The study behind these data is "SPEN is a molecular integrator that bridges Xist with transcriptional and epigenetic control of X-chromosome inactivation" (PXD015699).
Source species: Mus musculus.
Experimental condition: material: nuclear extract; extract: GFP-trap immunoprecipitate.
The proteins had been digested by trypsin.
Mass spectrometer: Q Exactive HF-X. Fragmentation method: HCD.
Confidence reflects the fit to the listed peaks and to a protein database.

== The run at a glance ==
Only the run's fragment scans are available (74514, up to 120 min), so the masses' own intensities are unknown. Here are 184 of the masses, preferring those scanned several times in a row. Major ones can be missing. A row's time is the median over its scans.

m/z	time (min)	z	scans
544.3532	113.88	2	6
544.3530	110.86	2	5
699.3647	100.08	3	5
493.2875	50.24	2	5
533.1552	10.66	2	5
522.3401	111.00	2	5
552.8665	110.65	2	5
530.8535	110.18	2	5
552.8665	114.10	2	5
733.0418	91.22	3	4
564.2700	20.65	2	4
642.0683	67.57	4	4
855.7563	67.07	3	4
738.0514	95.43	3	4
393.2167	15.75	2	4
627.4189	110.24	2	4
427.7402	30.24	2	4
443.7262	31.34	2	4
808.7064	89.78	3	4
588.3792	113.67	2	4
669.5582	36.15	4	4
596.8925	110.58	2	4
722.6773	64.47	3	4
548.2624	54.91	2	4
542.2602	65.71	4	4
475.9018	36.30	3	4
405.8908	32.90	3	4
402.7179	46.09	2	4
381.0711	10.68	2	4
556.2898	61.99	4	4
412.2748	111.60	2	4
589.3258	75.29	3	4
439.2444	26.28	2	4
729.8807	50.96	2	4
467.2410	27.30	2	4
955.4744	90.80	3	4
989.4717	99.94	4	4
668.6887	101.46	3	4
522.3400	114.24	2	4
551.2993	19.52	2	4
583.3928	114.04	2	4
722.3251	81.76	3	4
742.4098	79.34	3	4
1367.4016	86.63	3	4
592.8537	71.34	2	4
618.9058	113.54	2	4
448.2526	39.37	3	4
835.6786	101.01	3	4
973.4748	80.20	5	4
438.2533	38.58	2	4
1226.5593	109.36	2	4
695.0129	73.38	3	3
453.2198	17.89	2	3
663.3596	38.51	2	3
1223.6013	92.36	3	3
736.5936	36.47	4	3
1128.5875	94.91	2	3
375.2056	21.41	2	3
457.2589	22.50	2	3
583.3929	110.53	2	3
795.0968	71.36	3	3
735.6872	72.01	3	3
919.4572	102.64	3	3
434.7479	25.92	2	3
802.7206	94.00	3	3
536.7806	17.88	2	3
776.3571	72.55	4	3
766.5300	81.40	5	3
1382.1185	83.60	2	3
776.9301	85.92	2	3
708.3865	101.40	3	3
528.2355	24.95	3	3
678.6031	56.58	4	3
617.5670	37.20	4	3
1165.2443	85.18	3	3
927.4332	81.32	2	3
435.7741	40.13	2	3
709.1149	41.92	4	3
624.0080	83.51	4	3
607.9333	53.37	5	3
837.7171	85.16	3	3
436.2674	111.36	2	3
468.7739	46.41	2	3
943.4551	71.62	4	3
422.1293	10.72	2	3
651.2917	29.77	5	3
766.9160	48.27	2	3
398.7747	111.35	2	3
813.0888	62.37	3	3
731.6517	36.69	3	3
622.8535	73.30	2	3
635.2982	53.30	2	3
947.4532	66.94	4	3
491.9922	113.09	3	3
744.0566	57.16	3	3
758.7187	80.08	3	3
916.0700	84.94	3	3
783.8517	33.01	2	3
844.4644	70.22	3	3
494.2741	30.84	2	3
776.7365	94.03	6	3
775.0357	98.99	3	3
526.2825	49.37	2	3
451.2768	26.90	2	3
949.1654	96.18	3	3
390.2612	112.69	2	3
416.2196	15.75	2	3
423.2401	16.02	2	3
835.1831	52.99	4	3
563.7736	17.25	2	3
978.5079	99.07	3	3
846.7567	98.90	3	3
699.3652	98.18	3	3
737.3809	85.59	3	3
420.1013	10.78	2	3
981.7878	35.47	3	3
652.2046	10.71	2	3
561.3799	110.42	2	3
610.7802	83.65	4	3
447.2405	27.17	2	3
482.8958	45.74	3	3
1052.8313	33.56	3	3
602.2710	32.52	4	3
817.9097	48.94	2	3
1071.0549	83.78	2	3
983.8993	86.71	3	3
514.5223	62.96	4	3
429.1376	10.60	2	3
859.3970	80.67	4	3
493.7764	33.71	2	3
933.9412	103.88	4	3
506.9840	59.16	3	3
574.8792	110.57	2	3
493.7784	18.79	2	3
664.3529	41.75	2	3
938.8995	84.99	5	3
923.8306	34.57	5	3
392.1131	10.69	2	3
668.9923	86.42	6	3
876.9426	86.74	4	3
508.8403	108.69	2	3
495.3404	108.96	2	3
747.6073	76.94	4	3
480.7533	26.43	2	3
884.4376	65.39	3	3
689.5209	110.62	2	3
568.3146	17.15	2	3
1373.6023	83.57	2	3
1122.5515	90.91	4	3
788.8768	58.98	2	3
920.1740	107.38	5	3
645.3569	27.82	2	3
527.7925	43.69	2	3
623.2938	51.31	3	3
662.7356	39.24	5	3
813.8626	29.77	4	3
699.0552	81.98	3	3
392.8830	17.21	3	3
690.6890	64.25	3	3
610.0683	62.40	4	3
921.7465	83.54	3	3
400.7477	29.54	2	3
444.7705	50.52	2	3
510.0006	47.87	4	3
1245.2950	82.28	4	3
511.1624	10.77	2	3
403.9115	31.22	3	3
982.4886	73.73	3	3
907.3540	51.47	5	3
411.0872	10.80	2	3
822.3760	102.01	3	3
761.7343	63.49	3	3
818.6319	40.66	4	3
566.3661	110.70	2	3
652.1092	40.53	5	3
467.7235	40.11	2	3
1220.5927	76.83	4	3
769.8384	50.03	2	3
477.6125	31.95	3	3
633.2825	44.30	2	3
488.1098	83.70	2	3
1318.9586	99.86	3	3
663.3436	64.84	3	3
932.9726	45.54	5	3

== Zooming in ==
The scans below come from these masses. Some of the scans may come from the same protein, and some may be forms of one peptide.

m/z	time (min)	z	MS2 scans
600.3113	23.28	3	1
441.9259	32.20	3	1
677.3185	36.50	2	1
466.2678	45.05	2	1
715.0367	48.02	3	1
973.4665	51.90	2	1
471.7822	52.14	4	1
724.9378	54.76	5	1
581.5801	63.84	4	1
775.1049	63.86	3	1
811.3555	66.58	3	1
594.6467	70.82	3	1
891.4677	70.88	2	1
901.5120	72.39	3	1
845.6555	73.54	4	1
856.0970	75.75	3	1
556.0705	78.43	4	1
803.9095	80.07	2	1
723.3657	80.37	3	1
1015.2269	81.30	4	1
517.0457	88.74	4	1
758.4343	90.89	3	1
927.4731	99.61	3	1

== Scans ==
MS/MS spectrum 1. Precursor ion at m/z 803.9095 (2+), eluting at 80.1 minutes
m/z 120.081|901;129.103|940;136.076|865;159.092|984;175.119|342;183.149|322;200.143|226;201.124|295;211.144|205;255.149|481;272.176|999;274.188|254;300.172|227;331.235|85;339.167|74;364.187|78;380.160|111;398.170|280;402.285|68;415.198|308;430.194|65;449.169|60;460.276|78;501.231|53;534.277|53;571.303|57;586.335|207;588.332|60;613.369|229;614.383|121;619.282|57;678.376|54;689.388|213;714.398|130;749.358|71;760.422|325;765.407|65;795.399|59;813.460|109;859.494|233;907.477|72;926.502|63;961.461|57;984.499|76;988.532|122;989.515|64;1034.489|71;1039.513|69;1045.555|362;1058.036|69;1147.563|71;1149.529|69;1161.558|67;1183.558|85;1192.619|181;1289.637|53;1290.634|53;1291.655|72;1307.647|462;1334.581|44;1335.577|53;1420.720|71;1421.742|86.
First choice: WLDFGEVATQEALK (99%)
Annotation:
m/z 120.081|901 = imm F;129.103|940 = y1-H2O;136.076|865 = none;159.092|984 = imm W;175.119|342 = none;183.149|322 = none;200.143|226 = none;201.124|295 = none;211.144|205 = none;255.149|481 = none;272.176|999 = a2;274.188|254 = none;300.172|227 = b2;331.235|85 = y3;339.167|74 = none;364.187|78 = none;380.160|111 = none;398.170|280 = none;402.285|68 = none;415.198|308 = b3;430.194|65 = int. ATQE;449.169|60 = int. DFGE;460.276|78 = y4;501.231|53 = none;534.277|53 = none;571.303|57 = y5-NH3;586.335|207 = none;588.332|60 = y5;613.369|229 = none;614.383|121 = none;619.282|57 = b5;678.376|54 = none;689.388|213 = y6;714.398|130 = none;749.358|71 = none;760.422|325 = y7;765.407|65 = none;795.399|59 = precursor-NH3^2;813.460|109 = none;859.494|233 = y8;907.477|72 = none;926.502|63 = none;961.461|57 = none;984.499|76 = none;988.532|122 = y9;989.515|64 = none;1034.489|71 = none;1039.513|69 = none;1045.555|362 = y10;1058.036|69 = none;1147.563|71 = none;1149.529|69 = none;1161.558|67 = none;1183.558|85 = none;1192.619|181 = y11;1289.637|53 = y12-H2O;1290.634|53 = y12-NH3;1291.655|72 = none;1307.647|462 = y12;1334.581|44 = none;1335.577|53 = none;1420.720|71 = y13;1421.742|86 = none.

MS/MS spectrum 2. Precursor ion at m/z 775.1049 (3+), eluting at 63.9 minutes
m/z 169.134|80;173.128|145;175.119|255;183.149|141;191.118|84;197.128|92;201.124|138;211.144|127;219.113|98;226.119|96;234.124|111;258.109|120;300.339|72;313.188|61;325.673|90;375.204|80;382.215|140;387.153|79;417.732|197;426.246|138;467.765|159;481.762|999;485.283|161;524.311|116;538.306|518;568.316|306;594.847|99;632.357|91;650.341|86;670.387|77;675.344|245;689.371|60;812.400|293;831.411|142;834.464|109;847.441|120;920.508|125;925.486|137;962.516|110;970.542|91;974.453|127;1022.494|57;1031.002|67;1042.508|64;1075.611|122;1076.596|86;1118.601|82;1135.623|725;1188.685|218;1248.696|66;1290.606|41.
First choice: RDQHILAQLLPLLHGNVNGSK (90%)
Annotation:
m/z 169.134|80 = none;173.128|145 = none;175.119|255 = none;183.149|141 = int. LP-CO;191.118|84 = none;197.128|92 = none;201.124|138 = none;211.144|127 = int. LP;219.113|98 = none;226.119|96 = none;234.124|111 = none;258.109|120 = none;300.339|72 = none;313.188|61 = int. LAQ;325.673|90 = b5^2;375.204|80 = none;382.215|140 = b6^2;387.153|79 = none;417.732|197 = b7^2;426.246|138 = none;467.765|159 = none;481.762|999 = b8^2;485.283|161 = none;524.311|116 = none;538.306|518 = b9^2;568.316|306 = y11^2;594.847|99 = b10^2;632.357|91 = int. PLLHGN;650.341|86 = b5;670.387|77 = none;675.344|245 = y7;689.371|60 = none;812.400|293 = y8;831.411|142 = none;834.464|109 = b7;847.441|120 = none;920.508|125 = none;925.486|137 = y9;962.516|110 = b8;970.542|91 = none;974.453|127 = none;1022.494|57 = none;1031.002|67 = none;1042.508|64 = none;1075.611|122 = b9;1076.596|86 = none;1118.601|82 = y11-NH3;1135.623|725 = y11;1188.685|218 = b10;1248.696|66 = y12;1290.606|41 = none.

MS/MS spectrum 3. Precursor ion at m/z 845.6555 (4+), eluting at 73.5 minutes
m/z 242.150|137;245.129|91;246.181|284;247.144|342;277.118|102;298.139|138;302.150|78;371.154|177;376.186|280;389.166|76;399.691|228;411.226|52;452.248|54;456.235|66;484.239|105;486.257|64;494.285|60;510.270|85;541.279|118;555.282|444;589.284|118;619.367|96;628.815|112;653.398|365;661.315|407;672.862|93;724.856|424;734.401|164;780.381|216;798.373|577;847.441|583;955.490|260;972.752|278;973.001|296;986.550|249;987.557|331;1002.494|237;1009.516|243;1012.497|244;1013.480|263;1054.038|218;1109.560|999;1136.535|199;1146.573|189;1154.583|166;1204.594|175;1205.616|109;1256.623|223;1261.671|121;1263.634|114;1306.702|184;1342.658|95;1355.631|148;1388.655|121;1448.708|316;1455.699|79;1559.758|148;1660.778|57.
First choice: VFEMSQDKNLYHNLCTSLFPTIHGNDEVK (90%)
Annotation:
m/z 242.150|137 = none;245.129|91 = none;246.181|284 = y2;247.144|342 = b2;277.118|102 = none;298.139|138 = none;302.150|78 = none;371.154|177 = none;376.186|280 = b3;389.166|76 = none;399.691|228 = y7^2;411.226|52 = none;452.248|54 = none;456.235|66 = y8^2;484.239|105 = none;486.257|64 = y13^3;494.285|60 = none;510.270|85 = none;541.279|118 = none;555.282|444 = y10^2;589.284|118 = none;619.367|96 = none;628.815|112 = y11^2;653.398|365 = none;661.315|407 = y6;672.862|93 = none;724.856|424 = none;734.401|164 = none;780.381|216 = none;798.373|577 = y7;847.441|583 = none;955.490|260 = none;972.752|278 = none;973.001|296 = none;986.550|249 = none;987.557|331 = none;1002.494|237 = none;1009.516|243 = none;1012.497|244 = y9;1013.480|263 = none;1054.038|218 = none;1109.560|999 = y10;1136.535|199 = none;1146.573|189 = none;1154.583|166 = none;1204.594|175 = none;1205.616|109 = none;1256.623|223 = y11;1261.671|121 = none;1263.634|114 = y22-NH3^2;1306.702|184 = none;1342.658|95 = none;1355.631|148 = b11;1388.655|121 = b24^2;1448.708|316 = none;1455.699|79 = none;1559.758|148 = none;1660.778|57 = none.

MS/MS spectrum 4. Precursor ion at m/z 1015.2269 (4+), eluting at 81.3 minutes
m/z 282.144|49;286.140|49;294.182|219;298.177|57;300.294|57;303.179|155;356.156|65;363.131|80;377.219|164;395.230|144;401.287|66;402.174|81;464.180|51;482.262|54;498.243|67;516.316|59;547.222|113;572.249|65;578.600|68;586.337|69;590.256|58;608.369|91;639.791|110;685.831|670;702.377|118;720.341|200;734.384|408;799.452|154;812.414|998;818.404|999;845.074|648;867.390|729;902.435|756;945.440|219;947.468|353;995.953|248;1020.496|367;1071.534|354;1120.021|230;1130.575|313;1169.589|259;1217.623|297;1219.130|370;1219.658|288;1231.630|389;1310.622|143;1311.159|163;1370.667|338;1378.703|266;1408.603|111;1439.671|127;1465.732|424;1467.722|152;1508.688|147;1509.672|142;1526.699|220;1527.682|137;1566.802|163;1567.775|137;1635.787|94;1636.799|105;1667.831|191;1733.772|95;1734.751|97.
First choice: FTPNGSSFSISWQSPPVTFTGVPVS(ph)PPHHPTAGSGEQR (85%)
Annotation:
m/z 282.144|49 = int. SPP;286.140|49 = none;294.182|219 = int. PPV;298.177|57 = int. PVT;300.294|57 = none;303.179|155 = y2;356.156|65 = int. PNGS;363.131|80 = none;377.219|164 = none;395.230|144 = int. PPVT;401.287|66 = none;402.174|81 = none;464.180|51 = none;482.262|54 = none;498.243|67 = none;516.316|59 = none;547.222|113 = none;572.249|65 = none;578.600|68 = y16^3;586.337|69 = none;590.256|58 = int. PNGSSF;608.369|91 = none;639.791|110 = none;685.831|670 = y13^2;702.377|118 = none;720.341|200 = y14-H3PO4^2;734.384|408 = none;799.452|154 = none;812.414|998 = none;818.404|999 = y16-H3PO4^2;845.074|648 = none;867.390|729 = y16^2;902.435|756 = y9;945.440|219 = y18^2;947.468|353 = none;995.953|248 = y19^2;1020.496|367 = b10-H2O;1071.534|354 = none;1120.021|230 = y21^2;1130.575|313 = none;1169.589|259 = none;1217.623|297 = y24-H3PO4^2;1219.130|370 = none;1219.658|288 = none;1231.630|389 = none;1310.622|143 = none;1311.159|163 = none;1370.667|338 = y13;1378.703|266 = none;1408.603|111 = none;1439.671|127 = b13;1465.732|424 = none;1467.722|152 = none;1508.688|147 = b14-H2O;1509.672|142 = b14-NH3;1526.699|220 = b14;1527.682|137 = none;1566.802|163 = none;1567.775|137 = none;1635.787|94 = y16-H3PO4;1636.799|105 = y16-H3PO4+i;1667.831|191 = none;1733.772|95 = y16;1734.751|97 = none.

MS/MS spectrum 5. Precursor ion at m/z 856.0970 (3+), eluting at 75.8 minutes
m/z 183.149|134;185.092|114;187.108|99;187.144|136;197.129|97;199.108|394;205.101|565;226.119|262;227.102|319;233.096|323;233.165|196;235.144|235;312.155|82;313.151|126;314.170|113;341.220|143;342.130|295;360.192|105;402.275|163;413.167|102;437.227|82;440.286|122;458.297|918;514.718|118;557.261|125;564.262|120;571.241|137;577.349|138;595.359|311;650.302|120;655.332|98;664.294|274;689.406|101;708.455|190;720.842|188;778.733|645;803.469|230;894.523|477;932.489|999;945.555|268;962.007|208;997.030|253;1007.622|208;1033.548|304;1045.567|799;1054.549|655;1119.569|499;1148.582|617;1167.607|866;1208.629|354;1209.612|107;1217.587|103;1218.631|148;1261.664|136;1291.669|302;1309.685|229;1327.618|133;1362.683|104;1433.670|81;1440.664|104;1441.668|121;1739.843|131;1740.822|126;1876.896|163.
First choice: MTPEDASEDRQLWIWLHPTLK (90%)
Annotation:
m/z 183.149|134 = none;185.092|114 = none;187.108|99 = none;187.144|136 = none;197.129|97 = none;199.108|394 = none;205.101|565 = a2;226.119|262 = none;227.102|319 = none;233.096|323 = b2;233.165|196 = none;235.144|235 = none;312.155|82 = none;313.151|126 = none;314.170|113 = none;341.220|143 = none;342.130|295 = int. PED;360.192|105 = none;402.275|163 = none;413.167|102 = int. PEDA;437.227|82 = int. WLH;440.286|122 = y4-H2O;458.297|918 = y4;514.718|118 = none;557.261|125 = none;564.262|120 = none;571.241|137 = none;577.349|138 = y5-H2O;595.359|311 = y5;650.302|120 = none;655.332|98 = none;664.294|274 = none;689.406|101 = none;708.455|190 = none;720.842|188 = none;778.733|645 = y19^3;803.469|230 = none;894.523|477 = y7;932.489|999 = none;945.555|268 = none;962.007|208 = none;997.030|253 = y16^2;1007.622|208 = y8;1033.548|304 = none;1045.567|799 = none;1054.549|655 = y17^2;1119.569|499 = none;1148.582|617 = none;1167.607|866 = y19^2;1208.629|354 = none;1209.612|107 = y20-NH3^2;1217.587|103 = none;1218.631|148 = none;1261.664|136 = none;1291.669|302 = none;1309.685|229 = none;1327.618|133 = none;1362.683|104 = none;1433.670|81 = none;1440.664|104 = none;1441.668|121 = none;1739.843|131 = none;1740.822|126 = none;1876.896|163 = none.

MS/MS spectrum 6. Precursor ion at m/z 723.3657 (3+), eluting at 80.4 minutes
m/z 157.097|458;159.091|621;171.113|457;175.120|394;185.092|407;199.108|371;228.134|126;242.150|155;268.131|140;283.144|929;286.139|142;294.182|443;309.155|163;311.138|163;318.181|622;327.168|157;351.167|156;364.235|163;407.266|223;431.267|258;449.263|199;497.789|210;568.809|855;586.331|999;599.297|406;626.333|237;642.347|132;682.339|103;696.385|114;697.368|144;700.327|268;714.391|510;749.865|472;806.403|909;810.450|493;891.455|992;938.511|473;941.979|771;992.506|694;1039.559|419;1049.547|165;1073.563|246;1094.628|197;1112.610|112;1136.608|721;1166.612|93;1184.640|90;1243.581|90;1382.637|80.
First choice: SPTTGIIVSDLTMEMNRFR (90%)
Annotation:
m/z 157.097|458 = a2;159.091|621 = none;171.113|457 = none;175.120|394 = y1;185.092|407 = b2;199.108|371 = none;228.134|126 = none;242.150|155 = none;268.131|140 = b3-H2O;283.144|929 = none;286.139|142 = b3;294.182|443 = none;309.155|163 = none;311.138|163 = none;318.181|622 = none;327.168|157 = none;351.167|156 = none;364.235|163 = none;407.266|223 = none;431.267|258 = none;449.263|199 = none;497.789|210 = none;568.809|855 = none;586.331|999 = none;599.297|406 = y9^2;626.333|237 = none;642.347|132 = none;682.339|103 = none;696.385|114 = none;697.368|144 = none;700.327|268 = y11^2;714.391|510 = none;749.865|472 = y12^2;806.403|909 = y13^2;810.450|493 = none;891.455|992 = y15^2;938.511|473 = none;941.979|771 = y16^2;992.506|694 = y17^2;1039.559|419 = none;1049.547|165 = none;1073.563|246 = none;1094.628|197 = none;1112.610|112 = none;1136.608|721 = none;1166.612|93 = none;1184.640|90 = none;1243.581|90 = none;1382.637|80 = none.

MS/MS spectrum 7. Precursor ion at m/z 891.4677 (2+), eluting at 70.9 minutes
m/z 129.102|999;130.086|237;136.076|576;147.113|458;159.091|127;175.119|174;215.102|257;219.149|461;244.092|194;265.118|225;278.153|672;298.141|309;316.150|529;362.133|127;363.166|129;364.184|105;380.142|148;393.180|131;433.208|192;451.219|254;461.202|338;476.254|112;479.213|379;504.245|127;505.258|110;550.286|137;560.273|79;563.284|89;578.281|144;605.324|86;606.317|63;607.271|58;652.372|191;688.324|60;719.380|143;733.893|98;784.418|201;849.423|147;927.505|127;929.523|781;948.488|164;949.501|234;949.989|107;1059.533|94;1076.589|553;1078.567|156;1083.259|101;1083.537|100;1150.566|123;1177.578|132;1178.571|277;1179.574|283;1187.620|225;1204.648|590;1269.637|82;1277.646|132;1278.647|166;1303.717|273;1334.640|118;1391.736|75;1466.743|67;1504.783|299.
First choice: VDTYVQFPLRGLDMK (99%)
Annotation:
m/z 129.102|999 = y1-H2O;130.086|237 = y1-NH3;136.076|576 = imm Y;147.113|458 = y1;159.091|127 = none;175.119|174 = none;215.102|257 = b2;219.149|461 = none;244.092|194 = none;265.118|225 = int. TY;278.153|672 = y2;298.141|309 = b3-H2O;316.150|529 = b3;362.133|127 = int. DTY-H2O;363.166|129 = none;364.184|105 = int. TYV;380.142|148 = int. DTY;393.180|131 = y3;433.208|192 = none;451.219|254 = a4;461.202|338 = b4-H2O;476.254|112 = none;479.213|379 = b4;504.245|127 = none;505.258|110 = none;550.286|137 = a5;560.273|79 = b5-H2O;563.284|89 = y5;578.281|144 = b5;605.324|86 = none;606.317|63 = none;607.271|58 = none;652.372|191 = int. PLRGLD;688.324|60 = b6-H2O;719.380|143 = y6;733.893|98 = y12^2;784.418|201 = y13^2;849.423|147 = none;927.505|127 = none;929.523|781 = y8;948.488|164 = none;949.501|234 = none;949.989|107 = none;1059.533|94 = none;1076.589|553 = y9;1078.567|156 = none;1083.259|101 = none;1083.537|100 = none;1150.566|123 = none;1177.578|132 = none;1178.571|277 = none;1179.574|283 = none;1187.620|225 = y10-NH3;1204.648|590 = y10;1269.637|82 = none;1277.646|132 = none;1278.647|166 = none;1303.717|273 = y11;1334.640|118 = none;1391.736|75 = none;1466.743|67 = none;1504.783|299 = b13.

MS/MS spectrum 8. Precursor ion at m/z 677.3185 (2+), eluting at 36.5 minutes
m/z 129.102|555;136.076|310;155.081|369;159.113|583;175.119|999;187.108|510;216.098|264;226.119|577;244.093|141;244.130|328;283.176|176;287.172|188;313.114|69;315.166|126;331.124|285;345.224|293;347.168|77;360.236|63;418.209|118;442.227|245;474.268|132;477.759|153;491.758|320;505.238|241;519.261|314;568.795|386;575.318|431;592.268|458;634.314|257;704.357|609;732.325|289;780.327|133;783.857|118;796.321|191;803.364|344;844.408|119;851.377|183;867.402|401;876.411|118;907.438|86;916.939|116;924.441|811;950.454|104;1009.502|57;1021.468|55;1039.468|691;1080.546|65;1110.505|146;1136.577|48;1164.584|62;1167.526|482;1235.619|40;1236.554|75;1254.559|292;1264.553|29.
First choice: VSGADGYETEGIR (99%)
Annotation:
m/z 129.102|555 = none;136.076|310 = imm Y;155.081|369 = none;159.113|583 = a2;175.119|999 = y1;187.108|510 = b2;216.098|264 = int. SGA;226.119|577 = b3-H2O;244.093|141 = int. GAD;244.130|328 = b3;283.176|176 = none;287.172|188 = a4;313.114|69 = none;315.166|126 = b4;331.124|285 = int. SGAD;345.224|293 = y3;347.168|77 = none;360.236|63 = none;418.209|118 = none;442.227|245 = none;474.268|132 = y4;477.759|153 = none;491.758|320 = none;505.238|241 = none;519.261|314 = none;568.795|386 = none;575.318|431 = y5;592.268|458 = none;634.314|257 = none;704.357|609 = y6;732.325|289 = none;780.327|133 = none;783.857|118 = none;796.321|191 = none;803.364|344 = none;844.408|119 = none;851.377|183 = none;867.402|401 = none;876.411|118 = none;907.438|86 = none;916.939|116 = none;924.441|811 = y8;950.454|104 = none;1009.502|57 = none;1021.468|55 = none;1039.468|691 = y9;1080.546|65 = none;1110.505|146 = y10;1136.577|48 = none;1164.584|62 = none;1167.526|482 = y11;1235.619|40 = none;1236.554|75 = y12-H2O;1254.559|292 = y12;1264.553|29 = none.

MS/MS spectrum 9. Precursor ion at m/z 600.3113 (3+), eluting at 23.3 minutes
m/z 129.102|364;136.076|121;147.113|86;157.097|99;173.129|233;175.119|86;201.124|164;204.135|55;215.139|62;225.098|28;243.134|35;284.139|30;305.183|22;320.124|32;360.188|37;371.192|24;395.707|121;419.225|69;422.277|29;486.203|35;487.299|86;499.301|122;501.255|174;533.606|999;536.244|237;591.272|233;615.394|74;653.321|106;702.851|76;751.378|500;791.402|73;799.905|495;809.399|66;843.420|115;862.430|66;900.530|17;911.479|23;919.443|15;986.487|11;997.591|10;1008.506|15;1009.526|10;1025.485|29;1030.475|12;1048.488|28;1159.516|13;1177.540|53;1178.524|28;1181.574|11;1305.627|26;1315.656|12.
First choice: ISPPVKEEEAKGDNTGK (99%)
Annotation:
m/z 129.102|364 = y1-H2O;136.076|121 = none;147.113|86 = y1;157.097|99 = none;173.129|233 = a2;175.119|86 = none;201.124|164 = b2;204.135|55 = y2;215.139|62 = none;225.098|28 = none;243.134|35 = none;284.139|30 = none;305.183|22 = y3;320.124|32 = none;360.188|37 = y7^2;371.192|24 = none;395.707|121 = y8^2;419.225|69 = y4;422.277|29 = int. PPVK;486.203|35 = none;487.299|86 = none;499.301|122 = none;501.255|174 = y14^3;533.606|999 = y15^3;536.244|237 = none;591.272|233 = y6;615.394|74 = none;653.321|106 = y12^2;702.851|76 = y13^2;751.378|500 = y14^2;791.402|73 = none;799.905|495 = y15^2;809.399|66 = none;843.420|115 = y16^2;862.430|66 = none;900.530|17 = none;911.479|23 = none;919.443|15 = y9;986.487|11 = none;997.591|10 = none;1008.506|15 = none;1009.526|10 = b9;1025.485|29 = none;1030.475|12 = y10-H2O;1048.488|28 = y10;1159.516|13 = y11-H2O;1177.540|53 = y11;1178.524|28 = none;1181.574|11 = none;1305.627|26 = y12;1315.656|12 = none.

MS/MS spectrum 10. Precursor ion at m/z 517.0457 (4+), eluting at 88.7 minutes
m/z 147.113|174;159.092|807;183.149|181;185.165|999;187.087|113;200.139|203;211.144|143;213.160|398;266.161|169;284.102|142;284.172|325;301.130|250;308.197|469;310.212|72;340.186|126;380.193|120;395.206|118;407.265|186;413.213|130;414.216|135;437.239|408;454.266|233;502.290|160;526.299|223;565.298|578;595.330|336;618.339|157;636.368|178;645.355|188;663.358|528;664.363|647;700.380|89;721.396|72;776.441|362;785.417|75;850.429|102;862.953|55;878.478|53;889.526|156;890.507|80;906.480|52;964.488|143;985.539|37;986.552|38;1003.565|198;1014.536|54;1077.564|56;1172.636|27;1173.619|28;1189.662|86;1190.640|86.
First choice: VLPPLEQVWNLLHLEHK (99%)
Annotation:
m/z 147.113|174 = y1;159.092|807 = imm W;183.149|181 = int. LP-CO;185.165|999 = a2;187.087|113 = none;200.139|203 = none;211.144|143 = int. LP;213.160|398 = b2;266.161|169 = y2-H2O;284.102|142 = none;284.172|325 = y2;301.130|250 = int. WN;308.197|469 = int. LPP;310.212|72 = b3;340.186|126 = int. PLE;380.193|120 = int. HLE;395.206|118 = y3-H2O;407.265|186 = b4;413.213|130 = y3;414.216|135 = int. QVW;437.239|408 = int. PPLE;454.266|233 = none;502.290|160 = y8^2;526.299|223 = y4;565.298|578 = int. PPLEQ;595.330|336 = y9^2;618.339|157 = y15^3;636.368|178 = none;645.355|188 = y5-H2O;663.358|528 = y5;664.363|647 = int. PPLEQV;700.380|89 = y11-NH3^2;721.396|72 = none;776.441|362 = y6;785.417|75 = none;850.429|102 = none;862.953|55 = none;878.478|53 = y14^2;889.526|156 = y7;890.507|80 = none;906.480|52 = none;964.488|143 = none;985.539|37 = none;986.552|38 = y8-NH3;1003.565|198 = y8;1014.536|54 = none;1077.564|56 = none;1172.636|27 = none;1173.619|28 = none;1189.662|86 = y9;1190.640|86 = none.

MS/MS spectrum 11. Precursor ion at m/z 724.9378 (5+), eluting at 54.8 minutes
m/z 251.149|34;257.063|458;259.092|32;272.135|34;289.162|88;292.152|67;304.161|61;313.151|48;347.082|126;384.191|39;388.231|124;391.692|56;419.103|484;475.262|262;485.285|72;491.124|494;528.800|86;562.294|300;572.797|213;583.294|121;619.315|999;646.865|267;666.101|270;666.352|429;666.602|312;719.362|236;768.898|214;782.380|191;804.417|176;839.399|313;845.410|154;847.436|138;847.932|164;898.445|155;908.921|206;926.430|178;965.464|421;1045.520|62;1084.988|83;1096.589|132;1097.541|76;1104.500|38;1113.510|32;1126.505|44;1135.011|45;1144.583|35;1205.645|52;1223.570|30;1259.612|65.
First choice: GRPGSGASGVGNVYHFSDALKEEESYSGYGSSVNR (90%)
Annotation:
m/z 251.149|34 = none;257.063|458 = none;259.092|32 = none;272.135|34 = y2-NH3;289.162|88 = y2;292.152|67 = b7^2;304.161|61 = none;313.151|48 = none;347.082|126 = none;384.191|39 = none;388.231|124 = y3;391.692|56 = y7^2;419.103|484 = none;475.262|262 = y4;485.285|72 = none;491.124|494 = none;528.800|86 = none;562.294|300 = y5;572.797|213 = none;583.294|121 = b7;619.315|999 = y6;646.865|267 = none;666.101|270 = none;666.352|429 = none;666.602|312 = none;719.362|236 = none;768.898|214 = none;782.380|191 = y7;804.417|176 = none;839.399|313 = y8;845.410|154 = none;847.436|138 = none;847.932|164 = none;898.445|155 = none;908.921|206 = b19^2;926.430|178 = y9;965.464|421 = b20^2;1045.520|62 = none;1084.988|83 = none;1096.589|132 = none;1097.541|76 = none;1104.500|38 = none;1113.510|32 = none;1126.505|44 = none;1135.011|45 = none;1144.583|35 = none;1205.645|52 = none;1223.570|30 = none;1259.612|65 = b14.

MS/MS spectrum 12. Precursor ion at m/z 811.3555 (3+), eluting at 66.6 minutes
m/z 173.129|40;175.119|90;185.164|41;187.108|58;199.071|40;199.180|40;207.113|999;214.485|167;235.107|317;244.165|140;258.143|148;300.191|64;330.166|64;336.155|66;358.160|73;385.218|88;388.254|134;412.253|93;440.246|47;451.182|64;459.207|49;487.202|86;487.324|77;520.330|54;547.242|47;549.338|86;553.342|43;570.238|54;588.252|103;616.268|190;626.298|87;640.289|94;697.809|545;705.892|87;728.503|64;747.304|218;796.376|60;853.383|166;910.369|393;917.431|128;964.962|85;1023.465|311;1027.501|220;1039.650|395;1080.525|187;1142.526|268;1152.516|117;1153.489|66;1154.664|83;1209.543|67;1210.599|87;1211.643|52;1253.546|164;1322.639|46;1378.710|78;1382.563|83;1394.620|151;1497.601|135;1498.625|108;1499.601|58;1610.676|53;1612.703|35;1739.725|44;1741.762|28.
First choice: unassigned

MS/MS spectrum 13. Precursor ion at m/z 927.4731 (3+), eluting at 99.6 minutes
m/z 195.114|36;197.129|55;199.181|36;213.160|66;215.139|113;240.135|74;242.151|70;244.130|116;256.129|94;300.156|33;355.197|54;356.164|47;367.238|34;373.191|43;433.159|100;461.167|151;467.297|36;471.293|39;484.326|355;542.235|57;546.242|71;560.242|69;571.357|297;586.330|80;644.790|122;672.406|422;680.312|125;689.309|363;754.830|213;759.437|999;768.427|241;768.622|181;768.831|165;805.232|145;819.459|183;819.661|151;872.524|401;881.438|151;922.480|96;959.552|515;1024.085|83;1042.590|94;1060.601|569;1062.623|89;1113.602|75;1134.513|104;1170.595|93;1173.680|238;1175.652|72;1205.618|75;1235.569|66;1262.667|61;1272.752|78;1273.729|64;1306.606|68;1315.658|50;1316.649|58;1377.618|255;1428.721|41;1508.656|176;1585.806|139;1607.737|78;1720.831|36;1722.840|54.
First choice: SSEELDMDKVTAAMVLTSLSTSPLVR (99%)
Annotation:
m/z 195.114|36 = none;197.129|55 = int. LT-H2O;199.181|36 = none;213.160|66 = int. VL;215.139|113 = int. LT;240.135|74 = none;242.151|70 = none;244.130|116 = int. DK;256.129|94 = none;300.156|33 = none;355.197|54 = none;356.164|47 = none;367.238|34 = none;373.191|43 = int. AAMV;433.159|100 = b4;461.167|151 = none;467.297|36 = y4-NH3;471.293|39 = none;484.326|355 = y4;542.235|57 = none;546.242|71 = b5;560.242|69 = none;571.357|297 = y5;586.330|80 = none;644.790|122 = b12-H2O^2;672.406|422 = y6;680.312|125 = b13-H2O^2;689.309|363 = b13^2;754.830|213 = b14^2;759.437|999 = y7;768.427|241 = none;768.622|181 = none;768.831|165 = none;805.232|145 = none;819.459|183 = none;819.661|151 = none;872.524|401 = y8;881.438|151 = none;922.480|96 = none;959.552|515 = y9;1024.085|83 = none;1042.590|94 = y10-H2O;1060.601|569 = y10;1062.623|89 = none;1113.602|75 = none;1134.513|104 = b10;1170.595|93 = none;1173.680|238 = y11;1175.652|72 = none;1205.618|75 = none;1235.569|66 = b11;1262.667|61 = none;1272.752|78 = y12;1273.729|64 = none;1306.606|68 = b12;1315.658|50 = none;1316.649|58 = none;1377.618|255 = b13;1428.721|41 = none;1508.656|176 = b14;1585.806|139 = none;1607.737|78 = b15;1720.831|36 = b16;1722.840|54 = none.

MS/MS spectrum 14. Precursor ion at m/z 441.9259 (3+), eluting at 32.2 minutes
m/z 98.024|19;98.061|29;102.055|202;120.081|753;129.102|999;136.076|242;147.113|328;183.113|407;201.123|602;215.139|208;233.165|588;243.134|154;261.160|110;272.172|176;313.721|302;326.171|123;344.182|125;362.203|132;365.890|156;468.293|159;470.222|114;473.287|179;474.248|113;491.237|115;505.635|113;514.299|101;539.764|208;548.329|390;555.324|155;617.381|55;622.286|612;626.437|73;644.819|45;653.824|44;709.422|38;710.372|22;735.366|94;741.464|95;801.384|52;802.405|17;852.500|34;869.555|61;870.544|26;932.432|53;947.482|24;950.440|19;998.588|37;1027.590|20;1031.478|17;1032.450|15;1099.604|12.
First choice: EVPEKDLRLPK (99%)
Annotation:
m/z 98.024|19 = none;98.061|29 = none;102.055|202 = a1;120.081|753 = none;129.102|999 = y1-H2O;136.076|242 = none;147.113|328 = y1;183.113|407 = none;201.123|602 = a2;215.139|208 = none;233.165|588 = none;243.134|154 = none;261.160|110 = none;272.172|176 = none;313.721|302 = y5^2;326.171|123 = b3;344.182|125 = none;362.203|132 = none;365.890|156 = y9^3;468.293|159 = none;470.222|114 = int. PEKD;473.287|179 = none;474.248|113 = none;491.237|115 = none;505.635|113 = none;514.299|101 = none;539.764|208 = none;548.329|390 = y9^2;555.324|155 = none;617.381|55 = none;622.286|612 = none;626.437|73 = y5;644.819|45 = none;653.824|44 = none;709.422|38 = none;710.372|22 = none;735.366|94 = none;741.464|95 = y6;801.384|52 = none;802.405|17 = none;852.500|34 = none;869.555|61 = y7;870.544|26 = none;932.432|53 = none;947.482|24 = none;950.440|19 = none;998.588|37 = y8;1027.590|20 = none;1031.478|17 = none;1032.450|15 = none;1099.604|12 = none.

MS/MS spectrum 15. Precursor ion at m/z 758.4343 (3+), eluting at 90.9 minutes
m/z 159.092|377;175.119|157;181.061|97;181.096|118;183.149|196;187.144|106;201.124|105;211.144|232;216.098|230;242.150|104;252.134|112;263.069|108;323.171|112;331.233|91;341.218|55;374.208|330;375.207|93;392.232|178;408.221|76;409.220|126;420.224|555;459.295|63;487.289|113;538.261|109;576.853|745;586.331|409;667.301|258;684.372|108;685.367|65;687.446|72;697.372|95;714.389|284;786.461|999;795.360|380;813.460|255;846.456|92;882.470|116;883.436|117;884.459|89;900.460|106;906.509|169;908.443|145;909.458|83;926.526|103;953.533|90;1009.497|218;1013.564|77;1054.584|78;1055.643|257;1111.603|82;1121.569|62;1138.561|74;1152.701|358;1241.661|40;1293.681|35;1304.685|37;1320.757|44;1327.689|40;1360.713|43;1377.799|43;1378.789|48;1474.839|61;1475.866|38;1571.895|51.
First choice: SQPLYLPPGPAPPSALLSGVALK (90%)
Annotation:
m/z 159.092|377 = none;175.119|157 = none;181.061|97 = none;181.096|118 = none;183.149|196 = none;187.144|106 = none;201.124|105 = none;211.144|232 = none;216.098|230 = b2;242.150|104 = none;252.134|112 = int. PPG;263.069|108 = none;323.171|112 = int. PGPA;331.233|91 = y3;341.218|55 = int. GVAL;374.208|330 = int. PLY;375.207|93 = none;392.232|178 = none;408.221|76 = b4-H2O;409.220|126 = none;420.224|555 = int. PPGPA;459.295|63 = none;487.289|113 = int. PLYL;538.261|109 = none;576.853|745 = y12^2;586.331|409 = none;667.301|258 = none;684.372|108 = b6-H2O;685.367|65 = none;687.446|72 = y7;697.372|95 = none;714.389|284 = none;786.461|999 = y17^2;795.360|380 = none;813.460|255 = none;846.456|92 = none;882.470|116 = none;883.436|117 = none;884.459|89 = none;900.460|106 = none;906.509|169 = none;908.443|145 = none;909.458|83 = none;926.526|103 = none;953.533|90 = none;1009.497|218 = none;1013.564|77 = none;1054.584|78 = none;1055.643|257 = y11;1111.603|82 = none;1121.569|62 = none;1138.561|74 = none;1152.701|358 = y12;1241.661|40 = none;1293.681|35 = none;1304.685|37 = none;1320.757|44 = none;1327.689|40 = none;1360.713|43 = none;1377.799|43 = y15;1378.789|48 = none;1474.839|61 = y16;1475.866|38 = none;1571.895|51 = y17.

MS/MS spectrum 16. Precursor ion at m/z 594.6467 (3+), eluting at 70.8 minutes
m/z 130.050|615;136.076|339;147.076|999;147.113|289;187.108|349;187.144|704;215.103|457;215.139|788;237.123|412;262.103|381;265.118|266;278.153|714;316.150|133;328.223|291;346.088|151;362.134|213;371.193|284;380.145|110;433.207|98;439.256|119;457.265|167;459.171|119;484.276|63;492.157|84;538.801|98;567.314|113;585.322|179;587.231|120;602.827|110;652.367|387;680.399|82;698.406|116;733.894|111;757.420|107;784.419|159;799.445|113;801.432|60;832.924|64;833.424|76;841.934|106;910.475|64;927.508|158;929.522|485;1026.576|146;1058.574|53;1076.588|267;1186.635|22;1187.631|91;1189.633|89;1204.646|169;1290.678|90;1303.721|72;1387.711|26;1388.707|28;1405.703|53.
The same neutral mass as scan 7, at another charge and at about the same time. Shared peaks include scan 7's y1, y2, y8, y9, y10, y11, y12^2 and y13^2.
First choice: VDTYVQFPLRGLDMK (99%)
Annotation:
m/z 130.050|615 = none;136.076|339 = imm Y;147.076|999 = none;147.113|289 = y1;187.108|349 = a2;187.144|704 = none;215.103|457 = b2;215.139|788 = none;237.123|412 = none;262.103|381 = none;265.118|266 = none;278.153|714 = y2;316.150|133 = b3;328.223|291 = none;346.088|151 = none;362.134|213 = int. DTY-H2O;371.193|284 = none;380.145|110 = int. DTY;433.207|98 = none;439.256|119 = none;457.265|167 = none;459.171|119 = none;484.276|63 = none;492.157|84 = none;538.801|98 = y9^2;567.314|113 = none;585.322|179 = none;587.231|120 = none;602.827|110 = y10^2;652.367|387 = y11^2;680.399|82 = none;698.406|116 = none;733.894|111 = y12^2;757.420|107 = none;784.419|159 = y13^2;799.445|113 = none;801.432|60 = none;832.924|64 = y14-H2O^2;833.424|76 = y14-NH3^2;841.934|106 = y14^2;910.475|64 = none;927.508|158 = none;929.522|485 = y8;1026.576|146 = none;1058.574|53 = y9-H2O;1076.588|267 = y9;1186.635|22 = y10-H2O;1187.631|91 = y10-NH3;1189.633|89 = none;1204.646|169 = y10;1290.678|90 = none;1303.721|72 = y11;1387.711|26 = none;1388.707|28 = none;1405.703|53 = none.
Probably co-isolated: TLLEQLDDDQ/2 at m/z 595.28, with y1 147.076, b2 215.139, y2 262.103, b3 328.223, b4 457.265, y4 492.157, b5 585.322, b6 698.406

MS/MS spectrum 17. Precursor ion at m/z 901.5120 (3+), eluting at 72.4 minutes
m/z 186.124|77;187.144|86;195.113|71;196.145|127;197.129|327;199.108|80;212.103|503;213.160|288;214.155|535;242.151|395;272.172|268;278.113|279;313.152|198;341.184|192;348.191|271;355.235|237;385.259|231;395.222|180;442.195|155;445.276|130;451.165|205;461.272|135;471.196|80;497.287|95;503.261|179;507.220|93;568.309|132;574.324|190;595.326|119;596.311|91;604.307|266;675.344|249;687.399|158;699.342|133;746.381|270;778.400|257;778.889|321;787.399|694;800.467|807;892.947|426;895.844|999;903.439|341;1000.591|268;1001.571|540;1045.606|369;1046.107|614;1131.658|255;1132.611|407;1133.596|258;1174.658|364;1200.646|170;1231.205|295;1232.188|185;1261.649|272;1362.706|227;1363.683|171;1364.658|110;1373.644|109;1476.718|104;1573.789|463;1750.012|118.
First choice: QLLSGNPDKPLGLIDRLNSPLLSNK (90%)
Annotation:
m/z 186.124|77 = none;187.144|86 = none;195.113|71 = none;196.145|127 = none;197.129|327 = none;199.108|80 = none;212.103|503 = none;213.160|288 = none;214.155|535 = a2;242.151|395 = b2;272.172|268 = none;278.113|279 = none;313.152|198 = none;341.184|192 = int. PDK;348.191|271 = y3;355.235|237 = b3;385.259|231 = none;395.222|180 = none;442.195|155 = none;445.276|130 = none;451.165|205 = none;461.272|135 = y4;471.196|80 = none;497.287|95 = none;503.261|179 = none;507.220|93 = none;568.309|132 = none;574.324|190 = none;595.326|119 = b6-H2O;596.311|91 = b6-NH3;604.307|266 = none;675.344|249 = none;687.399|158 = none;699.342|133 = none;746.381|270 = none;778.400|257 = none;778.889|321 = none;787.399|694 = none;800.467|807 = none;892.947|426 = none;895.844|999 = precursor-NH3^3;903.439|341 = none;1000.591|268 = none;1001.571|540 = none;1045.606|369 = y19^2;1046.107|614 = y19^2+i;1131.658|255 = none;1132.611|407 = none;1133.596|258 = none;1174.658|364 = y22^2;1200.646|170 = none;1231.205|295 = y23^2;1232.188|185 = none;1261.649|272 = none;1362.706|227 = none;1363.683|171 = none;1364.658|110 = none;1373.644|109 = none;1476.718|104 = none;1573.789|463 = none;1750.012|118 = y16.
Probably co-isolated: QTPNTEMNSLLENIAK/2 at m/z 901.95, with y4 445.276, y5 574.324, y9 1001.571, y10 1132.611, y11 1261.649, y12 1362.706, y14 1573.789

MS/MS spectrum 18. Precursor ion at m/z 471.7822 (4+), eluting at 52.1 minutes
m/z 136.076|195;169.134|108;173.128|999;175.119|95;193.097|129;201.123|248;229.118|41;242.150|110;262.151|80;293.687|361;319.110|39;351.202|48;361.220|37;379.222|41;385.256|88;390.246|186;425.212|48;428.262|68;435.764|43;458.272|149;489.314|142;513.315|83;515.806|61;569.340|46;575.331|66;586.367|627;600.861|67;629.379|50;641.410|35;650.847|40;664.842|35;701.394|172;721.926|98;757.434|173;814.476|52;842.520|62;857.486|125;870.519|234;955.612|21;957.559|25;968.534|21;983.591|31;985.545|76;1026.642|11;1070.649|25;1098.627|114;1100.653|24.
First choice: TVLQYRPVLIDPVSRK (99%)
Annotation:
m/z 136.076|195 = imm Y;169.134|108 = none;173.128|999 = a2;175.119|95 = none;193.097|129 = none;201.123|248 = b2;229.118|41 = int. ID;242.150|110 = int. LQ;262.151|80 = none;293.687|361 = y5^2;319.110|39 = none;351.202|48 = y6^2;361.220|37 = none;379.222|41 = none;385.256|88 = none;390.246|186 = y3;425.212|48 = none;428.262|68 = none;435.764|43 = none;458.272|149 = none;489.314|142 = y4;513.315|83 = none;515.806|61 = none;569.340|46 = y5-NH3;575.331|66 = none;586.367|627 = y5;600.861|67 = none;629.379|50 = none;641.410|35 = none;650.847|40 = none;664.842|35 = none;701.394|172 = y6;721.926|98 = y12^2;757.434|173 = none;814.476|52 = y7;842.520|62 = none;857.486|125 = none;870.519|234 = none;955.612|21 = none;957.559|25 = b8;968.534|21 = none;983.591|31 = none;985.545|76 = none;1026.642|11 = none;1070.649|25 = none;1098.627|114 = none;1100.653|24 = none.

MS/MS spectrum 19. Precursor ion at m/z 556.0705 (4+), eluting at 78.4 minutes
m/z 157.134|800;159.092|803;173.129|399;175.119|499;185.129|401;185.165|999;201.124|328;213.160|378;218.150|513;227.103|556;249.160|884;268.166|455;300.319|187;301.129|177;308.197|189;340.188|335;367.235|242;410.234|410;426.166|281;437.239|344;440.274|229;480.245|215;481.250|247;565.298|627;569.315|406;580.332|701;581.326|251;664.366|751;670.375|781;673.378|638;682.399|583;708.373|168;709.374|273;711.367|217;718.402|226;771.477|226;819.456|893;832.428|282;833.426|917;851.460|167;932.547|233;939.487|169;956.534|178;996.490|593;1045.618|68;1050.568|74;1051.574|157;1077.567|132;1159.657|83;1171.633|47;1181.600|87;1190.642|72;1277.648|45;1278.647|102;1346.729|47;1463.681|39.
Relative to scan 10, this peptide measures about 156.10 Da heavier. The peaks in common include scan 10's b2. Moved by the same mass: that scan's y2 to 440.274 (y3 here), y3 to 569.315 (y4 here), y4 to 682.399 (y5 here), y5 to 819.456 (y6 here), y6 to 932.547 (y7 here).
First choice: VLPPLEQVWNLLHLEHKR (99%)
Annotation:
m/z 157.134|800 = none;159.092|803 = imm W;173.129|399 = none;175.119|499 = y1;185.129|401 = none;185.165|999 = a2;201.124|328 = none;213.160|378 = b2;218.150|513 = none;227.103|556 = none;249.160|884 = none;268.166|455 = none;300.319|187 = none;301.129|177 = int. WN;308.197|189 = int. LPP;340.188|335 = int. PLE;367.235|242 = none;410.234|410 = y6^2;426.166|281 = none;437.239|344 = int. PPLE;440.274|229 = y3;480.245|215 = none;481.250|247 = none;565.298|627 = int. PPLEQ;569.315|406 = y4;580.332|701 = y9^2;581.326|251 = none;664.366|751 = y10-H2O^2;670.375|781 = y16^3;673.378|638 = y10^2;682.399|583 = y5;708.373|168 = none;709.374|273 = none;711.367|217 = none;718.402|226 = none;771.477|226 = none;819.456|893 = y6;832.428|282 = none;833.426|917 = none;851.460|167 = y13^2;932.547|233 = y7;939.487|169 = none;956.534|178 = y15^2;996.490|593 = none;1045.618|68 = y8;1050.568|74 = none;1051.574|157 = none;1077.567|132 = none;1159.657|83 = y9;1171.633|47 = none;1181.600|87 = none;1190.642|72 = none;1277.648|45 = none;1278.647|102 = none;1346.729|47 = none;1463.681|39 = none.

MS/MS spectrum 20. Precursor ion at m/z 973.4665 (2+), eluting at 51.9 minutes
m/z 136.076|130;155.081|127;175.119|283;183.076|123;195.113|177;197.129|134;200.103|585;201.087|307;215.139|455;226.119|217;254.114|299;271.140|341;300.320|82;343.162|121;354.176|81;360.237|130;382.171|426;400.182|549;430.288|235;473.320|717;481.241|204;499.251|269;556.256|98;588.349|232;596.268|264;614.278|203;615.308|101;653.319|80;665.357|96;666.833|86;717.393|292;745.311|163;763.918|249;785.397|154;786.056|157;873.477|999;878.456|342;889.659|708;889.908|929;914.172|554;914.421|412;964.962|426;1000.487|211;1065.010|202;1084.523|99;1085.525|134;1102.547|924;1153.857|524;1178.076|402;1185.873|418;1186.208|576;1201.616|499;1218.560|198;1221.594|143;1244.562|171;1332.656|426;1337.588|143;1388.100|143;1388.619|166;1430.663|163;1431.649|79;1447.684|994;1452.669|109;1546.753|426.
First choice: EAAQVDMVNDGVEDLRGK (99%)
Annotation:
m/z 136.076|130 = none;155.081|127 = none;175.119|283 = none;183.076|123 = b2-H2O;195.113|177 = none;197.129|134 = none;200.103|585 = int. AQ;201.087|307 = b2;215.139|455 = none;226.119|217 = none;254.114|299 = b3-H2O;271.140|341 = int. AAQ;300.320|82 = none;343.162|121 = int. QVD;354.176|81 = none;360.237|130 = y3;382.171|426 = b4-H2O;400.182|549 = b4;430.288|235 = none;473.320|717 = y4;481.241|204 = b5-H2O;499.251|269 = b5;556.256|98 = none;588.349|232 = y5;596.268|264 = b6-H2O;614.278|203 = b6;615.308|101 = none;653.319|80 = none;665.357|96 = none;666.833|86 = y12^2;717.393|292 = y6;745.311|163 = none;763.918|249 = none;785.397|154 = none;786.056|157 = none;873.477|999 = y8;878.456|342 = none;889.659|708 = none;889.908|929 = none;914.172|554 = none;914.421|412 = none;964.962|426 = precursor-NH3^2;1000.487|211 = none;1065.010|202 = none;1084.523|99 = none;1085.525|134 = y10-NH3;1102.547|924 = y10;1153.857|524 = none;1178.076|402 = none;1185.873|418 = none;1186.208|576 = none;1201.616|499 = y11;1218.560|198 = none;1221.594|143 = none;1244.562|171 = none;1332.656|426 = y12;1337.588|143 = none;1388.100|143 = none;1388.619|166 = none;1430.663|163 = y13-NH3;1431.649|79 = none;1447.684|994 = y13;1452.669|109 = none;1546.753|426 = y14.

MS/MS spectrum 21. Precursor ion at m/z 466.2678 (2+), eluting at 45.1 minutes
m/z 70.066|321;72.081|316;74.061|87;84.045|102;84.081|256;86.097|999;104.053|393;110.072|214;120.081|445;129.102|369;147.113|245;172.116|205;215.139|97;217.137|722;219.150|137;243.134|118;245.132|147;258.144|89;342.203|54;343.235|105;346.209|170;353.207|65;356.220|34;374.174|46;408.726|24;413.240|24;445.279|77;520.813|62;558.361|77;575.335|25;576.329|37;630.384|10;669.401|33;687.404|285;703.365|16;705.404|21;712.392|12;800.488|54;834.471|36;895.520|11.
First choice: MLELVAQK (99%)
Annotation:
m/z 70.066|321 = none;72.081|316 = imm V;74.061|87 = none;84.045|102 = imm E-H2O;84.081|256 = imm K-NH3;86.097|999 = imm L/I;104.053|393 = imm M;110.072|214 = none;120.081|445 = none;129.102|369 = y1-H2O;147.113|245 = y1;172.116|205 = none;215.139|97 = int. LE-CO;217.137|722 = a2;219.150|137 = none;243.134|118 = int. LE;245.132|147 = b2;258.144|89 = y2-NH3;342.203|54 = int. ELV;343.235|105 = none;346.209|170 = y3;353.207|65 = none;356.220|34 = int. LEL;374.174|46 = b3;408.726|24 = none;413.240|24 = int. ELVA;445.279|77 = y4;520.813|62 = none;558.361|77 = y5;575.335|25 = none;576.329|37 = none;630.384|10 = none;669.401|33 = none;687.404|285 = y6;703.365|16 = none;705.404|21 = none;712.392|12 = none;800.488|54 = y7;834.471|36 = none;895.520|11 = none.

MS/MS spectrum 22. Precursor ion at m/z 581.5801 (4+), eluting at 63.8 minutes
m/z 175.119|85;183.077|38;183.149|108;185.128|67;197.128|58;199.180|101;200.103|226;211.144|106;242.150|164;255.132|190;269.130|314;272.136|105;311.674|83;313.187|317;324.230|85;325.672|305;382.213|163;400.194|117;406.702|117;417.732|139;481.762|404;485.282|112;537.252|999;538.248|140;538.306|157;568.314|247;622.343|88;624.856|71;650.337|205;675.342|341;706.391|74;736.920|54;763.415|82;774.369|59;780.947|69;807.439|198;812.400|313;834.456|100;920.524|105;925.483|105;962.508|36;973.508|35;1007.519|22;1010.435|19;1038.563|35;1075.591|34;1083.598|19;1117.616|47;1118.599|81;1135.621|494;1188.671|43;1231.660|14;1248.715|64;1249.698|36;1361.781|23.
The same neutral mass as scan 2, at another charge and at about the same time. Shared peaks include that scan's b9, b9^2, y7, y8, y9, y11, y11^2 and y12.
First choice: RDQHILAQLLPLLHGNVNGSK (99%)
Annotation:
m/z 175.119|85 = none;183.077|38 = none;183.149|108 = int. LP-CO;185.128|67 = int. LA;197.128|58 = none;199.180|101 = none;200.103|226 = int. AQ;211.144|106 = int. LP;242.150|164 = int. QL;255.132|190 = none;269.130|314 = b4^2;272.136|105 = b2;311.674|83 = none;313.187|317 = int. LAQ;324.230|85 = int. LLP;325.672|305 = b5^2;382.213|163 = b6^2;400.194|117 = b3;406.702|117 = y8^2;417.732|139 = b7^2;481.762|404 = b8^2;485.282|112 = none;537.252|999 = b4;538.248|140 = none;538.306|157 = b9^2;568.314|247 = y11^2;622.343|88 = a5;624.856|71 = y12^2;650.337|205 = b5;675.342|341 = y7;706.391|74 = none;736.920|54 = y14-NH3^2;763.415|82 = b6;774.369|59 = none;780.947|69 = y15^2;807.439|198 = none;812.400|313 = y8;834.456|100 = b7;920.524|105 = none;925.483|105 = y9;962.508|36 = b8;973.508|35 = none;1007.519|22 = none;1010.435|19 = none;1038.563|35 = y10;1075.591|34 = b9;1083.598|19 = none;1117.616|47 = y11-H2O;1118.599|81 = y11-NH3;1135.621|494 = y11;1188.671|43 = none;1231.660|14 = none;1248.715|64 = y12;1249.698|36 = none;1361.781|23 = y13.

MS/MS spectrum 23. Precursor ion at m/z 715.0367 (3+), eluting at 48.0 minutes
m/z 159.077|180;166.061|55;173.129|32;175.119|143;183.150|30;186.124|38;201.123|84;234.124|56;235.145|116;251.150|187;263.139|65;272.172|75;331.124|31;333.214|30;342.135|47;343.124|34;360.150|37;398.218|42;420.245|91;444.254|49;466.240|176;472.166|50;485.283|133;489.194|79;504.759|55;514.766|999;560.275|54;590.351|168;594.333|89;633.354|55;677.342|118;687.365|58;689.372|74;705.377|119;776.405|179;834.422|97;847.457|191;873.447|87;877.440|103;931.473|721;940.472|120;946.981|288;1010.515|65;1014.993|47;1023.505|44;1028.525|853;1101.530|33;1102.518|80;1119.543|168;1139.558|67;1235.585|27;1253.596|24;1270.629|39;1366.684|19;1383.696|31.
First choice: LHFEKDADSSDRIIIPMR (90%)
Annotation:
m/z 159.077|180 = none;166.061|55 = none;173.129|32 = none;175.119|143 = y1;183.150|30 = none;186.124|38 = none;201.123|84 = none;234.124|56 = none;235.145|116 = none;251.150|187 = b2;263.139|65 = none;272.172|75 = none;331.124|31 = none;333.214|30 = none;342.135|47 = none;343.124|34 = none;360.150|37 = none;398.218|42 = b3;420.245|91 = none;444.254|49 = none;466.240|176 = none;472.166|50 = none;485.283|133 = none;489.194|79 = none;504.759|55 = none;514.766|999 = none;560.275|54 = none;590.351|168 = none;594.333|89 = y10^2;633.354|55 = none;677.342|118 = y17^3;687.365|58 = y12^2;689.372|74 = none;705.377|119 = none;776.405|179 = none;834.422|97 = none;847.457|191 = none;873.447|87 = y15^2;877.440|103 = none;931.473|721 = none;940.472|120 = none;946.981|288 = y16^2;1010.515|65 = none;1014.993|47 = none;1023.505|44 = none;1028.525|853 = none;1101.530|33 = none;1102.518|80 = none;1119.543|168 = none;1139.558|67 = none;1235.585|27 = none;1253.596|24 = none;1270.629|39 = none;1366.684|19 = none;1383.696|31 = none.

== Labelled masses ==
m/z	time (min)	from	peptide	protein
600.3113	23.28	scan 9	ISPPVKEEEAKGDNTGK	Zc3h14
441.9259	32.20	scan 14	EVPEKDLRLPK	Rbm12b1 (or a close relative)
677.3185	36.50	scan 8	VSGADGYETEGIR	Mcm6
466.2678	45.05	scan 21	MLELVAQK	Ubxn1
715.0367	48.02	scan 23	LHFEKDADSSDRIIIPMR	Hmces
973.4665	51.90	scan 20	EAAQVDMVNDGVEDLRGK	Gstp2
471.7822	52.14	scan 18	TVLQYRPVLIDPVSRK	Rbm12b1 (or a close relative)
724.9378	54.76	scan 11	GRPGSGASGVGNVYHFSDALKEEESYSGYGSSVNR	Rbm12b1 (or a close relative)
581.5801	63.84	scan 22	RDQHILAQLLPLLHGNVNGSK	Chaf1a
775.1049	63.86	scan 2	RDQHILAQLLPLLHGNVNGSK	Chaf1a
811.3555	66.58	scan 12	no label	-
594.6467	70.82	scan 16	VDTYVQFPLRGLDMK	Usp3
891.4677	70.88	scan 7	VDTYVQFPLRGLDMK	Usp3
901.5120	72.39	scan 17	QLLSGNPDKPLGLIDRLNSPLLSNK	Nrip1
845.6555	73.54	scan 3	VFEMSQDKNLYHNLCTSLFPTIHGNDEVK	Mcm6
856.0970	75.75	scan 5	MTPEDASEDRQLWIWLHPTLK	Pop1
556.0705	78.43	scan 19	VLPPLEQVWNLLHLEHKR	Kdm6b
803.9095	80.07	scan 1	WLDFGEVATQEALK	Hmces
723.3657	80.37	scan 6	SPTTGIIVSDLTMEMNRFR	Pop1
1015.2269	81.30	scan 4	FTPNGSSFSISWQSPPVTFTGVPVS(ph)PPHHPTAGSGEQR	Znf704
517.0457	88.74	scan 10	VLPPLEQVWNLLHLEHK	Kdm6b
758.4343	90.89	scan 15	SQPLYLPPGPAPPSALLSGVALK	Prrc2a
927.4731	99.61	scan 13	SSEELDMDKVTAAMVLTSLSTSPLVR	Znf704

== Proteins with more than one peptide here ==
- Scans 1 and 23: 2 peptides of Abasic site processing protein HMCES (Hmces, Q8R1M0). These scans cover residues 57-74 and 225-238 of its 353 residues.
- Scans 3 and 8: 2 peptides of DNA replication licensing factor MCM6 (Mcm6, P97311). These scans cover residues 270-282 and 337-365 of its 821 residues.
- Scans 4 and 13: 2 peptides of Zinc finger protein 704 (Znf704, Q9ERQ3). These scans cover residues 231-256 and 475-512 of its 566 residues.
- Scans 5 and 6: 2 peptides of Processing of 1, ribonuclease P/MRP family, (S. cerevisiae) (Pop1, Q8K205). These scans cover residues 316-336 and 415-433 of its 1045 residues.
- Scans 10 and 19: 2 peptides of Lysine-specific demethylase 6B (Kdm6b, Q5NCY0). These scans cover residues 169-186 of its 1641 residues.
- Scans 11, 14 and 18: 3 peptides of RNA-binding protein 12B-A (Rbm12b1, Q80YR9). These scans cover residues 94-128, 345-360 and 689-699 of its 836 residues. Each could also come from a close relative.